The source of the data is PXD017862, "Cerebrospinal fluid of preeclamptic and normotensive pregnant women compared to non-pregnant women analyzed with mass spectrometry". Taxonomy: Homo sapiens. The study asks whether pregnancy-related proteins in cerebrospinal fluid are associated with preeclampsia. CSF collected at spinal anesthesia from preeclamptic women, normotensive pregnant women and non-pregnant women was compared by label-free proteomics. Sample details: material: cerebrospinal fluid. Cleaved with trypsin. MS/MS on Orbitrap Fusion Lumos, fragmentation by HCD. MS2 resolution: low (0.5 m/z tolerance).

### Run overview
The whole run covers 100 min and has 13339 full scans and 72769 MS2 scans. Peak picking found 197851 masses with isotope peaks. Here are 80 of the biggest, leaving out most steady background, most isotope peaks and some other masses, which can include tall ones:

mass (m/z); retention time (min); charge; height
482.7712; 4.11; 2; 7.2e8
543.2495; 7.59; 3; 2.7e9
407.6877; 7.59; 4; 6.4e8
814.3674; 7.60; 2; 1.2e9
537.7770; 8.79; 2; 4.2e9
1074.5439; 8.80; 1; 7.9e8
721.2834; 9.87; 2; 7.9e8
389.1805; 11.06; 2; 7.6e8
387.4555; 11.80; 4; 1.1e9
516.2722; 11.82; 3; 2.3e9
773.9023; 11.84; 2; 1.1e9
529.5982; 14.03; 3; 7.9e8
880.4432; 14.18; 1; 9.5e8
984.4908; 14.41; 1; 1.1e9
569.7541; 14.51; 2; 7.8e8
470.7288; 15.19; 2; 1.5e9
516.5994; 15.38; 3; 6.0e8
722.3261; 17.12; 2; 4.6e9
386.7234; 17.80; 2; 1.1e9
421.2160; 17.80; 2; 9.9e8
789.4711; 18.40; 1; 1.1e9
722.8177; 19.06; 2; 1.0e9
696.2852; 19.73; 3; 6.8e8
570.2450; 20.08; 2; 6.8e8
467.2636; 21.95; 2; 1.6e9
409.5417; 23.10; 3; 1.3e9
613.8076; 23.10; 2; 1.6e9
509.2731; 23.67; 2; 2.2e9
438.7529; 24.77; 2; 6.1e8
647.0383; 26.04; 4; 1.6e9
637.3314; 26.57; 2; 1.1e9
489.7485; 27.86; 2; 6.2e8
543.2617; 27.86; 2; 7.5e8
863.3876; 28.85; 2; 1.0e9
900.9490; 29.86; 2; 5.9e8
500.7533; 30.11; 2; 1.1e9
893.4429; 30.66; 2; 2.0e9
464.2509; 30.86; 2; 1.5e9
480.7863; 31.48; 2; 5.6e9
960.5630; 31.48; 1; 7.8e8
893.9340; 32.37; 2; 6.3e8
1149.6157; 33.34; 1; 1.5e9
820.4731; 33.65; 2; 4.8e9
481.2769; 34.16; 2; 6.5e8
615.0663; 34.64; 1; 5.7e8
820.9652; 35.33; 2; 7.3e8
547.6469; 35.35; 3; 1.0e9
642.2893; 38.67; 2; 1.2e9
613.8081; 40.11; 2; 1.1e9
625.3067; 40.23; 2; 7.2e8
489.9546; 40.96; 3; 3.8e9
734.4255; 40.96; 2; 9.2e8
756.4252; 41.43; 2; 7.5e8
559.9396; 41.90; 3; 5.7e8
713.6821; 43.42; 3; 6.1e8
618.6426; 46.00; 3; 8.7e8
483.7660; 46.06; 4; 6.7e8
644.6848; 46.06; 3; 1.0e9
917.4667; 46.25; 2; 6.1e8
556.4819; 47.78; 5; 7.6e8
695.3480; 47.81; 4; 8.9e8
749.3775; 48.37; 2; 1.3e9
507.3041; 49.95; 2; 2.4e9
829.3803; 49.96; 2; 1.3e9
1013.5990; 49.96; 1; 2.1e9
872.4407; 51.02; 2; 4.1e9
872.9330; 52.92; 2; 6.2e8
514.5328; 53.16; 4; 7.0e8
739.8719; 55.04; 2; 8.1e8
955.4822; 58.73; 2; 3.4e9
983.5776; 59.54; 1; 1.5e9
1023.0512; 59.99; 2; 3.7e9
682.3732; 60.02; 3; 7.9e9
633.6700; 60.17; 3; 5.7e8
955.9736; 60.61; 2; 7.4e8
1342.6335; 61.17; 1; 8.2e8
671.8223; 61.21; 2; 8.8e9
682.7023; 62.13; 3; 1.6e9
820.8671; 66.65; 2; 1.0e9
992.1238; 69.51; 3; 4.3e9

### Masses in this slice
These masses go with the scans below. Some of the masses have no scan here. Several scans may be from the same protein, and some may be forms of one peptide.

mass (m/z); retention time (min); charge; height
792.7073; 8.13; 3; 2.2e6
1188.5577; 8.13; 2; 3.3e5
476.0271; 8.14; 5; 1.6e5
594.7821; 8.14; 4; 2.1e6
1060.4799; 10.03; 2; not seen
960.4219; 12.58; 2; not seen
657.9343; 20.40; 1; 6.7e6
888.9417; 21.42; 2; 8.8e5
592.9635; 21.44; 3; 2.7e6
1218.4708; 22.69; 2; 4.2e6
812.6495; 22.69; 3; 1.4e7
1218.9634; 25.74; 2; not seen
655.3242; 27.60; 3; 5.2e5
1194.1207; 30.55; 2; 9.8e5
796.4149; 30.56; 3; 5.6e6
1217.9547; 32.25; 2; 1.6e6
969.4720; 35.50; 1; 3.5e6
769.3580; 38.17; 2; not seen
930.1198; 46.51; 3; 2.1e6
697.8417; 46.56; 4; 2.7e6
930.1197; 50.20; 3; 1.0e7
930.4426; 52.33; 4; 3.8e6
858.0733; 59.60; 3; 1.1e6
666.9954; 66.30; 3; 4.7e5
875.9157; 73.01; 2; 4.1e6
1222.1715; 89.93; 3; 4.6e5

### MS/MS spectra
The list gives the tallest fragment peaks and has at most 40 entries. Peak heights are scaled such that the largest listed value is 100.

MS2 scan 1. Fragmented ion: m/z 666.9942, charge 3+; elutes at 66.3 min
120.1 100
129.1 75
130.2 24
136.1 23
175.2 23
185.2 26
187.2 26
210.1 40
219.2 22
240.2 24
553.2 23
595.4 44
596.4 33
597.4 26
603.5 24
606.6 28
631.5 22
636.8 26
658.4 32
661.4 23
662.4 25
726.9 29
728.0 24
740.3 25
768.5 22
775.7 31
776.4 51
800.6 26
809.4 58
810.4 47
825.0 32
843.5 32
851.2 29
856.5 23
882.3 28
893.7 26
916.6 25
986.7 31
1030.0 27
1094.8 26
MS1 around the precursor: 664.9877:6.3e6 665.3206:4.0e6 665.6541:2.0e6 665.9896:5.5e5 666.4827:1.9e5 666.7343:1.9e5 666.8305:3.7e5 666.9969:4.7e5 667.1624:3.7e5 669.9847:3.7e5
Explained peaks:
856.5 → y7
129.1 → y1-H2O
553.2 → b5-H2O
Proposed peptide: LWSPSDERGNEC[Carbamidomethyl]LLGHK with an M+1 precursor
Assignment confidence: weak
From: Sortilin-related receptor (SORL1, Q92673), if the peptide is right

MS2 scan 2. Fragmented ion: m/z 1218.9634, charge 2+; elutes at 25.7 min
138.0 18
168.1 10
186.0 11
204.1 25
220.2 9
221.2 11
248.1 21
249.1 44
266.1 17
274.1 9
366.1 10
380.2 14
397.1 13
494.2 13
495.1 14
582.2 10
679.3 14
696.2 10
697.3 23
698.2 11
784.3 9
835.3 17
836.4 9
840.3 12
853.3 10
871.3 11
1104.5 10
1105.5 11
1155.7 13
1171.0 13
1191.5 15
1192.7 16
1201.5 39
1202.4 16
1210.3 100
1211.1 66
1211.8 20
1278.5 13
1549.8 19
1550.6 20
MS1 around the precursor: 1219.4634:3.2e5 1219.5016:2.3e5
Explained peaks:
840.3 → y6
1104.5 → y8 +TY
1191.5 → y9 +S
1278.5 → y10 +S
1549.8 → y13 +PSS
266.1 → b2 +QH
397.1 → b3 +M
248.1 → b2-H2O
249.1 → b2-NH3
380.2 → b3-NH3
494.2 → b4-H2O
495.1 → b4-NH3
582.2 → b5-NH3
696.2 → b6-H2O
697.3 → b6-NH3
784.3 → b7-NH3
871.3 → b8-NH3
1210.3 → prec-H2O 2+
698.2 → b6-NH3 13C
1550.6 → y13 13C
Proposed peptide: QHMDSDSSPSSSSTYC[Carbamidomethyl]NQ[Deamidated]MMR
Assignment confidence: weak
Other candidates: QHMDSDSSPSSSSTYC[Carbamidomethyl]N[Deamidated]QMMR (very weak)
From: Ribonuclease pancreatic (RNASE1, P07998), if the peptide is right

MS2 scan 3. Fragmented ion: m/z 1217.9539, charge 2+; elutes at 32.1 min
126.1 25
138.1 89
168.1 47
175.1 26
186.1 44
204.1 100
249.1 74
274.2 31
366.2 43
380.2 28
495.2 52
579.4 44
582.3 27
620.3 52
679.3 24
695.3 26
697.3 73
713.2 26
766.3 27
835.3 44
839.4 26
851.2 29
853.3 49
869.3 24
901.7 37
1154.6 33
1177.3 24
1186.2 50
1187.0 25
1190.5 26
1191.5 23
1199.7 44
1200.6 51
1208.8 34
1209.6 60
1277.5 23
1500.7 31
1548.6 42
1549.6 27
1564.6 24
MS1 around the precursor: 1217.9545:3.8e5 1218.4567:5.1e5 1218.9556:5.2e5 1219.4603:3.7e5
Explained peaks:
175.1 → y1 +R
695.3 → y5
1564.6 → y13
249.1 → b2 +[Gln->pyro-Glu]-QH
380.2 → b3 +M
495.2 → b4 +D
582.3 → b5 +S
697.3 → b6 +D
679.3 → b6-H2O
766.3 → b7-H2O
853.3 → b8-H2O
1208.8 → prec-H2O 2+
Proposed peptide: [Gln->pyro-Glu]-QHMDSDSSPSSSSTYC[Carbamidomethyl]NQM[Oxidation]MR
Assignment confidence: very weak
Other candidates: [Gln->pyro-Glu]-QHMDSDSSPSSSSTYC[Carbamidomethyl]NQMM[Oxidation]R (very weak); [Gln->pyro-Glu]-QHM[Oxidation]DSDSSPSSSSTYC[Carbamidomethyl]NQMMR (very weak); [Gln->pyro-Glu]-QHMDSDSSP[Oxidation]SSSSTYC[Carbamidomethyl]NQMMR (very weak)
From: Ribonuclease pancreatic (RNASE1, P07998)

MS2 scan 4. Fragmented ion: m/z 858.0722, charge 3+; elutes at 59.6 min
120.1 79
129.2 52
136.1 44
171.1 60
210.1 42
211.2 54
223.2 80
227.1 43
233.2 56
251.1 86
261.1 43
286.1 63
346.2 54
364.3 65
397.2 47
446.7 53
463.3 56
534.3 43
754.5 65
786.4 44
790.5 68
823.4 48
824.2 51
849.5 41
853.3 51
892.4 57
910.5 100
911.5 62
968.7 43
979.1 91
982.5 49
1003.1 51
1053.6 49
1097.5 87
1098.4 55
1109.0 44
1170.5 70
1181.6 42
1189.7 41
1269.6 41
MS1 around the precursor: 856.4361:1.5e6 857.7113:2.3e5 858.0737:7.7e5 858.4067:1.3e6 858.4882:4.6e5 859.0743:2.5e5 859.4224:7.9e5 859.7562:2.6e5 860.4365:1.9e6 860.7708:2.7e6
Explained peaks:
251.1 → b2 +HI
364.3 → b3 +I
463.3 → b4 +V
534.3 → b5 +A
910.5 → b9
1170.5 → b11 +PY
1269.6 → b12 +V
892.4 → b9-H2O
223.2 → a2
823.4 → b8 or y8
968.7 → b18 2+ or y18 2+
136.1 → Imm-Y
911.5 → b9 13C
Proposed peptide: HIIVACEGSPYVPVHFDASVEDST
Assignment confidence: strong
From: Ribonuclease pancreatic (RNASE1, P07998)

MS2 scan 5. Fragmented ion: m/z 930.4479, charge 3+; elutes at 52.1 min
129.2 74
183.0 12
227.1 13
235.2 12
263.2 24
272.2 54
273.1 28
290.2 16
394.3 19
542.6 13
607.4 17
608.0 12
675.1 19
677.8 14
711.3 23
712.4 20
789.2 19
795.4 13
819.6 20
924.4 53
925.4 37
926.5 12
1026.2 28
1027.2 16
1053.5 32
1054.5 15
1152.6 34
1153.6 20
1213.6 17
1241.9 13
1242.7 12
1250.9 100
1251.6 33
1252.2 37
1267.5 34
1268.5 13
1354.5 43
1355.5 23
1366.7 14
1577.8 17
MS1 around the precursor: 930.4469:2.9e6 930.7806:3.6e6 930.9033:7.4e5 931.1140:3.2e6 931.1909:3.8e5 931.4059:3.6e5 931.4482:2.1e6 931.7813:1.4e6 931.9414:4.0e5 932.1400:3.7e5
Explained peaks:
711.3 → y5
924.4 → y7 +NV
1053.5 → y8 +Q[Deamidated]
1152.6 → y9 +V
1267.5 → y10 +D
1366.7 → y11 +V
789.2 → y13 2+ +PL
1250.9 → y21 2+
542.6 → b9 2+
1213.6 → b10 +E
607.4 → b10 2+
819.6 → b14 2+
129.2 → y1-H2O
272.2 → b2-NH3
925.4 → y7 13C
1054.5 → y8 13C
1153.6 → y9 13C
1268.5 → y10 13C
Proposed peptide: C[Carbamidomethyl]KPVN[Deamidated]TFVHEPLVDVQ[Deamidated]NVC[Carbamidomethyl]FQEK
Assignment confidence: weak
Other candidates: C[Carbamidomethyl]KPVN[Deamidated]TFVHEPLVDVQN[Deamidated]VC[Carbamidomethyl]FQEK (very weak)
From: Ribonuclease pancreatic (RNASE1, P07998), if the peptide is right

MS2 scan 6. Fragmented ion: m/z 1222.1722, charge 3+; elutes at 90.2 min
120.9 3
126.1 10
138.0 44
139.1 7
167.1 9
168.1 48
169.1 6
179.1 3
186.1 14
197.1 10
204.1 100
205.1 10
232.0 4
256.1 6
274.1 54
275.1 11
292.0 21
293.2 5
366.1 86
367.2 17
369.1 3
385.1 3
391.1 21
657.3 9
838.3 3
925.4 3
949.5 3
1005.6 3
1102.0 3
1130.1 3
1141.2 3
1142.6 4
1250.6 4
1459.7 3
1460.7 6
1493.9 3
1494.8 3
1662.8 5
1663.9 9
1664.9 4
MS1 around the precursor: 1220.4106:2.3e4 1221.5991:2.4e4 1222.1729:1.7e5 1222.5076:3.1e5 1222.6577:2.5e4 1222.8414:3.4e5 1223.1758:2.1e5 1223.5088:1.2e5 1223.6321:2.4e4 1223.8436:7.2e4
Explained peaks: no assignments
Proposed peptide: not identified

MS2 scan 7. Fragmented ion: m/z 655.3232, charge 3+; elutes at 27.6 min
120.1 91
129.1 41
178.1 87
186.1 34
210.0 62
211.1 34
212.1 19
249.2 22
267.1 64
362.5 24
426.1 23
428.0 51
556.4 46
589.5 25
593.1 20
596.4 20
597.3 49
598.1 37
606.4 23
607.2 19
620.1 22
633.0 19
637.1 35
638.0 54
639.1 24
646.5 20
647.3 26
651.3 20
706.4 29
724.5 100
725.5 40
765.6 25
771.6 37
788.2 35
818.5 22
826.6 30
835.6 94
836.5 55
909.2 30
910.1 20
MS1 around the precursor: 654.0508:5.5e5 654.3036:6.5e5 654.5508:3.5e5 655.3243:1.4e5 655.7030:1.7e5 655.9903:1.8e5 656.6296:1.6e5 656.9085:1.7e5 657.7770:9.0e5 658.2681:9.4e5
Explained peaks:
428.0 → y7 2+
597.3 → y10 2+ +PNK
706.4 → y12 2+ +CD
835.6 → y14 2+ +EE
909.2 → y15 2+ +F
606.4 → y15 3+
129.1 → y1-H2O
826.6 → y14-H2O 2+
267.1 → a2
120.1 → Imm-F
Proposed peptide: FFEECDPNKDKHITLK
Assignment confidence: very weak
From: SPARC-like protein 1 (SPARCL1, Q14515), if the peptide is right

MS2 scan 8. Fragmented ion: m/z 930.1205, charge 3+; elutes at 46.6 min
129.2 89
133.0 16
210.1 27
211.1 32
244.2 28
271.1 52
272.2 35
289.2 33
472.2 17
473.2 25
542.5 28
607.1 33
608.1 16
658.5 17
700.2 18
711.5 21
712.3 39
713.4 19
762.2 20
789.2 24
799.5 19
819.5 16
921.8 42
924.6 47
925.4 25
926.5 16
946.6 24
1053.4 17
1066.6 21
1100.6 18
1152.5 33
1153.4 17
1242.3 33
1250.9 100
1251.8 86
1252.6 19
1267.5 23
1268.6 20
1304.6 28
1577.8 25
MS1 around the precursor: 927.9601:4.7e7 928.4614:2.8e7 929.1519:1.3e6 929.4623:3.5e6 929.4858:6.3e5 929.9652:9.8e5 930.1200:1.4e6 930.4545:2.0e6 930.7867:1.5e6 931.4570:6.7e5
Explained peaks:
712.3 → y5
925.4 → y7 +NV
1053.4 → y8 +Q
1152.5 → y9 +V
1267.5 → y10 +D
789.2 → y13 2+ +PLV
921.8 → y15 2+ +HE
1250.9 → y21 2+
289.2 → b2 +C[Carbamidomethyl]K
700.2 → b6
946.6 → b8 +FV
542.5 → b9 2+ +H
607.1 → b10 2+ +E
129.2 → y1-H2O
271.1 → b2-H2O
133.0 → a1
713.4 → y5 13C
926.5 → y7 13C
1153.4 → y9 13C
1268.6 → y10 13C
Proposed peptide: C[Carbamidomethyl]KPVNTFVHEPLVDVQNVC[Carbamidomethyl]FQ[Deamidated]EK
Assignment confidence: strong
Other candidates: C[Carbamidomethyl]KPVNTFVHEPLVDVQ[Deamidated]NVC[Carbamidomethyl]FQEK (very weak)
From: Ribonuclease pancreatic (RNASE1, P07998)

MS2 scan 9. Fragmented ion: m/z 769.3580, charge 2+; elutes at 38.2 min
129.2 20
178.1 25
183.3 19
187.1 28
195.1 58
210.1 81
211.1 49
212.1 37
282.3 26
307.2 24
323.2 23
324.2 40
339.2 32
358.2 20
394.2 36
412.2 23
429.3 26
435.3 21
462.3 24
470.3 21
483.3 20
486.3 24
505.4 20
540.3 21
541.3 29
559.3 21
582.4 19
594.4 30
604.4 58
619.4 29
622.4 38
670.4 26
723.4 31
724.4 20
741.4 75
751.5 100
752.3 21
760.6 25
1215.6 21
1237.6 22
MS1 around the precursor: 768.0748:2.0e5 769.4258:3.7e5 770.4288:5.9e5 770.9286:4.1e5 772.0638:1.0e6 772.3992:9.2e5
Explained peaks:
307.2 → y2 +C[Carbamidomethyl]K
435.3 → y4 +GA
582.4 → y5 +F
1215.6 → y10
195.1 → b2 +GH
323.2 → b3 +Q
129.2 → y1-H2O
760.6 → prec-H2O 2+
Proposed peptide: GHQLQ[Deamidated]LDYFGAC[Carbamidomethyl]K
Assignment confidence: weak
Other candidates: GHQ[Deamidated]LQLDYFGAC[Carbamidomethyl]K (very weak)
From: SPARC-like protein 1 (SPARCL1, Q14515), if the peptide is right

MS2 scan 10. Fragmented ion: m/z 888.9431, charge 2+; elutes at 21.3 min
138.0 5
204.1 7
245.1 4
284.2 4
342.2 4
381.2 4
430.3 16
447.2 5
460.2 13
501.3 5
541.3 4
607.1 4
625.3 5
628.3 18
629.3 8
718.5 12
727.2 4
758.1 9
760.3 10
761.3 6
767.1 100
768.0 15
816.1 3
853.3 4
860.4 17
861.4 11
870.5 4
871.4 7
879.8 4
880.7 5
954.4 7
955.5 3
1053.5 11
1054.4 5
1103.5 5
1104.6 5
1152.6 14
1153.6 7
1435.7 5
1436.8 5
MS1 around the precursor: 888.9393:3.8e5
Explained peaks:
430.3 → y4
501.3 → y5 +A
629.3 → y6 +Q
853.3 → y8 +SH
954.4 → y9 +T
1053.5 → y10 +V
1152.6 → y11 +V
1435.7 → y14 +PSV
718.5 → y14 2+
767.1 → y15 2+ +P
245.1 → b2 +Q[Deamidated]D
342.2 → b3 +P
625.3 → b6 +PSV
758.1 → y15-H2O 2+
955.5 → y9 13C
1054.4 → y10 13C
1153.6 → y11 13C
1436.8 → y14 13C
Proposed peptide: Q[Deamidated]DPPSVVVTSHQAPGEK
Assignment confidence: very strong
From: Zinc-alpha-2-glycoprotein (AZGP1, P25311)

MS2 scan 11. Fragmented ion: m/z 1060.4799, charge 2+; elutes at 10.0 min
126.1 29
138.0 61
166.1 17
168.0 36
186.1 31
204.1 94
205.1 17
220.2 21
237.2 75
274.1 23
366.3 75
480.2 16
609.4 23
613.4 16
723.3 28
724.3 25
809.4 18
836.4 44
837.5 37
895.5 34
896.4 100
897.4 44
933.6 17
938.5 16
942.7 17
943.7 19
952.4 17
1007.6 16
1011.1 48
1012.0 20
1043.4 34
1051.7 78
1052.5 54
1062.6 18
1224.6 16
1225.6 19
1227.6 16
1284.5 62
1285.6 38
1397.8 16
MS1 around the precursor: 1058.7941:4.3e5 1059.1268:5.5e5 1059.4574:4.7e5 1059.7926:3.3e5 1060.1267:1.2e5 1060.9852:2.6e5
Explained peaks:
613.4 → y5
896.4 → y8 +PGE
1227.6 → y11 +TTE
1284.5 → y12 +G
1397.8 → y13 +I
942.7 → y17 2+
1011.1 → y18 2+ +H
237.2 → b2 +VH
366.3 → b3 +E
480.2 → b4 +N
609.4 → b5 +E
723.3 → b6 +N
836.4 → b7 +I
1224.6 → b11
933.6 → y17-H2O 2+
1051.7 → prec-H2O 2+
897.4 → y8 13C
1285.6 → y12 13C
Proposed peptide: VHENENIGTTEPGEHQ[Deamidated]EAK
Assignment confidence: strong
From: SPARC-like protein 1 (SPARCL1, Q14515)

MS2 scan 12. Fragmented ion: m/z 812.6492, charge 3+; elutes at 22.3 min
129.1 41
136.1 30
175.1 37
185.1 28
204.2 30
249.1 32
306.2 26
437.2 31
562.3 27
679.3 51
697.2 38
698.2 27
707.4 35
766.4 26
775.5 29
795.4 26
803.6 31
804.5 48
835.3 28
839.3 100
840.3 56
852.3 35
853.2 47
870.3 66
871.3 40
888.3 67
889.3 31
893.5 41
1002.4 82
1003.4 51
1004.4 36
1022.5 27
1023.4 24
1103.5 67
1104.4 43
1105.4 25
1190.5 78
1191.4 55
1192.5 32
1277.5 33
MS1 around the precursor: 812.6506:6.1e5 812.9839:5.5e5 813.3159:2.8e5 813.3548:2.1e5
Explained peaks:
175.1 → y1 +R
306.2 → y2 +M
437.2 → y3 +M
679.3 → y5 +NQ
839.3 → y6 +C[Carbamidomethyl]
1002.4 → y7 +Y
1103.5 → y8 +T
1190.5 → y9 +S
1277.5 → y10 +S
888.3 → b8
697.2 → b6-NH3
870.3 → b8-H2O or b16-H2O 2+
136.1 → Imm-Y
840.3 → y6 13C
889.3 → b8 13C
1003.4 → y7 13C
1104.4 → y8 13C
1191.4 → y9 13C
Proposed peptide: QHMDSDSSPSSSSTYC[Carbamidomethyl]NQMMR
Assignment confidence: very strong
From: Ribonuclease pancreatic (RNASE1, P07998)

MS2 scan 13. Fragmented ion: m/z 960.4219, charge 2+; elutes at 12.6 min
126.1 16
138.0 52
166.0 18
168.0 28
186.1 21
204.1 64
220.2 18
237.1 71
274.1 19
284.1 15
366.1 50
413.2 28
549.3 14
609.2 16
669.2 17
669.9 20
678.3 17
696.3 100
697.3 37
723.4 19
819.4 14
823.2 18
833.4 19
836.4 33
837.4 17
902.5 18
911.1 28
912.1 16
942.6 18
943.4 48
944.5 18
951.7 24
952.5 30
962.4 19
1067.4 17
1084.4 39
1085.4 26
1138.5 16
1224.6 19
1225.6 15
Compared with scan 11, the neutral mass is about 200.12 Da lighter. Shared peaks include scan 11's b2, b3, b5, b6, b7 and b11. Shifted by that mass, divided by the ion's charge: scan 11's y5 to 413.2 (y3 here), y8 to 696.3 (y6 here), y12 to 1084.4 (y10 here), y18 2+ to 911.1 (y16 2+ here).
Explained peaks:
413.2 → y3 +HQE
696.3 → y6 +PGE
1084.4 → y10
911.1 → y16 2+
237.1 → b2 +VH
366.1 → b3 +E
609.2 → b5 +NE
723.4 → b6 +N
836.4 → b7 +I
1224.6 → b11
678.3 → y6-H2O
1067.4 → y10-NH3
833.4 → y15-H2O 2+
819.4 → b7-NH3
951.7 → prec-H2O 2+
697.3 → y6 13C
837.4 → b7 13C
1085.4 → y10 13C
1225.6 → b11 13C
Proposed peptide: VHENENIGTTEPGEHQE
Assignment confidence: very strong
From: SPARC-like protein 1 (SPARCL1, Q14515)

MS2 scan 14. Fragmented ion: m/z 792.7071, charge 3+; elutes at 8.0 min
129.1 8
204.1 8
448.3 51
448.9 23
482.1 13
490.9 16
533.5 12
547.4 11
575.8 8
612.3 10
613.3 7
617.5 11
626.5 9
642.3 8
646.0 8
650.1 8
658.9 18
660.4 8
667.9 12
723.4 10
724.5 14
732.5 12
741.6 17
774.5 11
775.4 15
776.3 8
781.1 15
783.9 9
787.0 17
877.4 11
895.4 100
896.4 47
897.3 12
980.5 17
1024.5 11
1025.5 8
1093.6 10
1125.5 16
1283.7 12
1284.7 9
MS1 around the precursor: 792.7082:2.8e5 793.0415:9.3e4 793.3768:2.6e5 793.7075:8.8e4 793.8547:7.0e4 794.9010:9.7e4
Explained peaks:
612.3 → y5
895.4 → y8 +PGE
448.3 → y8 2+
1024.5 → y9 +E
1125.5 → y10 +T
1283.7 → y12 +GT
642.3 → y12 2+
980.5 → b8
490.9 → b8 2+
1093.6 → b9 +I
575.8 → b10 2+ +G
626.5 → b11 2+ +T
741.6 → b13 2+ +TE
129.1 → y1-H2O
723.4 → y6-H2O
617.5 → b11-H2O 2+
667.9 → b12-H2O 2+
732.5 → b13-H2O 2+
781.1 → b14-H2O 2+
547.4 → b9 2+ or y15 3+
877.4 → y16 2+ or y8-H2O
787.0 → prec-H2O 3+
896.4 → y8 13C
1025.5 → y9 13C
1284.7 → y12 13C
Proposed peptide: EKVHENENIGTTEPGEHQEAK
Assignment confidence: strong
From: SPARC-like protein 1 (SPARCL1, Q14515)

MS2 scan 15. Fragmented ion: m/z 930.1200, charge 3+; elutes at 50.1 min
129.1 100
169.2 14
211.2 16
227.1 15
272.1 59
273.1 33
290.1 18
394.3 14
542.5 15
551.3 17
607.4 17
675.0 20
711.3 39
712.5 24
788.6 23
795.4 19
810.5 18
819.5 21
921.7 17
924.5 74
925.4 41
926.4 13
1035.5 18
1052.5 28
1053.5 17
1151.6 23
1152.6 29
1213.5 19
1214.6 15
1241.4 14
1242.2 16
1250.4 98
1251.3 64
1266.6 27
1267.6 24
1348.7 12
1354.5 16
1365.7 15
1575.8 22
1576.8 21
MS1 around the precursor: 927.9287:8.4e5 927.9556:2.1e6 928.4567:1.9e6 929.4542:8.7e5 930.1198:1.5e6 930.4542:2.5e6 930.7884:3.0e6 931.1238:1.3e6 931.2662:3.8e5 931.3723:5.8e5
Explained peaks:
551.3 → y4
711.3 → y5 +C[Carbamidomethyl]
810.5 → y6 +V
1052.5 → y8 +QN
1151.6 → y9 +V
1266.6 → y10 +D
1365.7 → y11 +V
1575.8 → y13 +PL
788.6 → y13 2+
921.7 → y15 2+ +HE
1152.6 → y19 2+
1250.4 → y21 2+ +PV
1213.5 → b10
607.4 → b10 2+
819.5 → b14 2+
129.1 → y1-H2O
272.1 → b2-NH3
1035.5 → y8-NH3 or y17-H2O 2+
1053.5 → y8 13C
1214.6 → b10 13C
1267.6 → y10 13C
1576.8 → y13 13C
Proposed peptide: C[Carbamidomethyl]KPVN[Deamidated]TFVHEPLVDVQNVC[Carbamidomethyl]FQEK
Assignment confidence: moderate
From: Ribonuclease pancreatic (RNASE1, P07998), if the peptide is right

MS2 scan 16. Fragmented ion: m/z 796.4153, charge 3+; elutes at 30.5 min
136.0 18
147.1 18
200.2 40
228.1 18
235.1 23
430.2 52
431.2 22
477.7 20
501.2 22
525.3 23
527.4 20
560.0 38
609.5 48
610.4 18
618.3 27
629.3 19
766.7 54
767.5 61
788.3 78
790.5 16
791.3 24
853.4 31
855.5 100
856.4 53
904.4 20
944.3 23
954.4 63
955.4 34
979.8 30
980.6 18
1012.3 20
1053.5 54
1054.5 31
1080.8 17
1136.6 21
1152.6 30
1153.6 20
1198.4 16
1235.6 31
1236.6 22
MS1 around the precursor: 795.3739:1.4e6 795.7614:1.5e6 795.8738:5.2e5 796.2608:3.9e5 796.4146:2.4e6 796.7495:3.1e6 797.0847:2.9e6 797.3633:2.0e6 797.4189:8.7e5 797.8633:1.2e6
Compared with scan 10, this peptide measures about 610.35 Da heavier. Recurring here: that scan's y4, y5, y6, y8, y9, y10, y11 and y15 2+. Moved by the same mass: that scan's b2 to 855.5 (b7 here), b6 to 1235.6 (b11 here).
Explained peaks:
147.1 → y1 +K
430.2 → y4 +PGE
501.2 → y5 +A
629.3 → y6 +Q
853.4 → y8 +SH
954.4 → y9 +T
477.7 → y9 2+
1053.5 → y10 +V
527.4 → y10 2+
1152.6 → y11 +V
766.7 → y15 2+
1080.8 → y20 2+
228.1 → b2 +NI
855.5 → b7
525.3 → b9 2+ +PP
1136.6 → b10 +S
1235.6 → b11 +V
618.3 → b11 2+
944.3 → b17 2+
979.8 → b18 2+ +A
609.5 → b11-H2O 2+
200.2 → a2
790.5 → prec-H2O 3+
856.4 → b7 13C
955.4 → y9 13C
1054.5 → y10 13C
1153.6 → y11 13C
1236.6 → b11 13C
Proposed peptide: NILDRQDPPSVVVTSHQAPGEK
Assignment confidence: very strong
From: Zinc-alpha-2-glycoprotein (AZGP1, P25311)

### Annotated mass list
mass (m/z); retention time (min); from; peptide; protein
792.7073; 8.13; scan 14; EKVHENENIGTTEPGEHQEAK; SPARCL1
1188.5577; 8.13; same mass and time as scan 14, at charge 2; EKVHENENIGTTEPGEHQEAK; SPARCL1
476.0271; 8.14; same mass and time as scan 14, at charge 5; EKVHENENIGTTEPGEHQEAK; SPARCL1
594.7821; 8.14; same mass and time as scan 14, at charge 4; EKVHENENIGTTEPGEHQEAK; SPARCL1
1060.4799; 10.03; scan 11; VHENENIGTTEPGEHQ[Deamidated]EAK; SPARCL1
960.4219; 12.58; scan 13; VHENENIGTTEPGEHQE; SPARCL1
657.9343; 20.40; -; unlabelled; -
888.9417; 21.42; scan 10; Q[Deamidated]DPPSVVVTSHQAPGEK; AZGP1
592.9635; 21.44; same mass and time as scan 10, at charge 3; Q[Deamidated]DPPSVVVTSHQAPGEK; AZGP1
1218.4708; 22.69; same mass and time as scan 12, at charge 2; QHMDSDSSPSSSSTYC[Carbamidomethyl]NQMMR; RNASE1
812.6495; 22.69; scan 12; QHMDSDSSPSSSSTYC[Carbamidomethyl]NQMMR; RNASE1
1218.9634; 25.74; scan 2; QHMDSDSSPSSSSTYC[Carbamidomethyl]NQ[Deamidated]MMR (uncertain); RNASE1, if the peptide is right
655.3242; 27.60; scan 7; FFEECDPNKDKHITLK (only a guess); SPARCL1, if the peptide is right
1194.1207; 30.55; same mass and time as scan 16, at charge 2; NILDRQDPPSVVVTSHQAPGEK; AZGP1
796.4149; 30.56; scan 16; NILDRQDPPSVVVTSHQAPGEK; AZGP1
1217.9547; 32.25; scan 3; [Gln->pyro-Glu]-QHMDSDSSPSSSSTYC[Carbamidomethyl]NQM[Oxidation]MR (site uncertain); RNASE1
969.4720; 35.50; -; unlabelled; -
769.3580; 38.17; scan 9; GHQLQ[Deamidated]LDYFGAC[Carbamidomethyl]K (only a guess); SPARCL1, if the peptide is right
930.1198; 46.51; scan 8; C[Carbamidomethyl]KPVNTFVHEPLVDVQNVC[Carbamidomethyl]FQ[Deamidated]EK (site uncertain); RNASE1
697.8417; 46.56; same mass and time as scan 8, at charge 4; C[Carbamidomethyl]KPVNTFVHEPLVDVQNVC[Carbamidomethyl]FQ[Deamidated]EK (site uncertain); RNASE1
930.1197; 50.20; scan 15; C[Carbamidomethyl]KPVN[Deamidated]TFVHEPLVDVQNVC[Carbamidomethyl]FQEK (uncertain); RNASE1, if the peptide is right
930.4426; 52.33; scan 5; C[Carbamidomethyl]KPVN[Deamidated]TFVHEPLVDVQ[Deamidated]NVC[Carbamidomethyl]FQEK (uncertain); RNASE1, if the peptide is right
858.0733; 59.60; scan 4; HIIVACEGSPYVPVHFDASVEDST; RNASE1
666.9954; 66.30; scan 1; LWSPSDERGNEC[Carbamidomethyl]LLGHK with an M+1 precursor (only a guess); SORL1, if the peptide is right
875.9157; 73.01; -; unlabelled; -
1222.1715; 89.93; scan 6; unlabelled; -

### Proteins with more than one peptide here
- Scans 3, 4, 8 and 12: 3 peptides of Ribonuclease pancreatic (RNASE1, P07998). These scans cover residues 39-59, 68-90 and 133-156 of its 156 residues. Scans 2, 5 and 15 may belong here too.
- Scans 10 and 16: 2 peptides of Zinc-alpha-2-glycoprotein (AZGP1, P25311). These scans cover residues 199-220 of its 298 residues.
- Scans 11, 13 and 14: 3 peptides of SPARC-like protein 1 (SPARCL1, Q14515). These scans cover residues 388-408 of its 664 residues. Scans 7 and 9 may belong here too.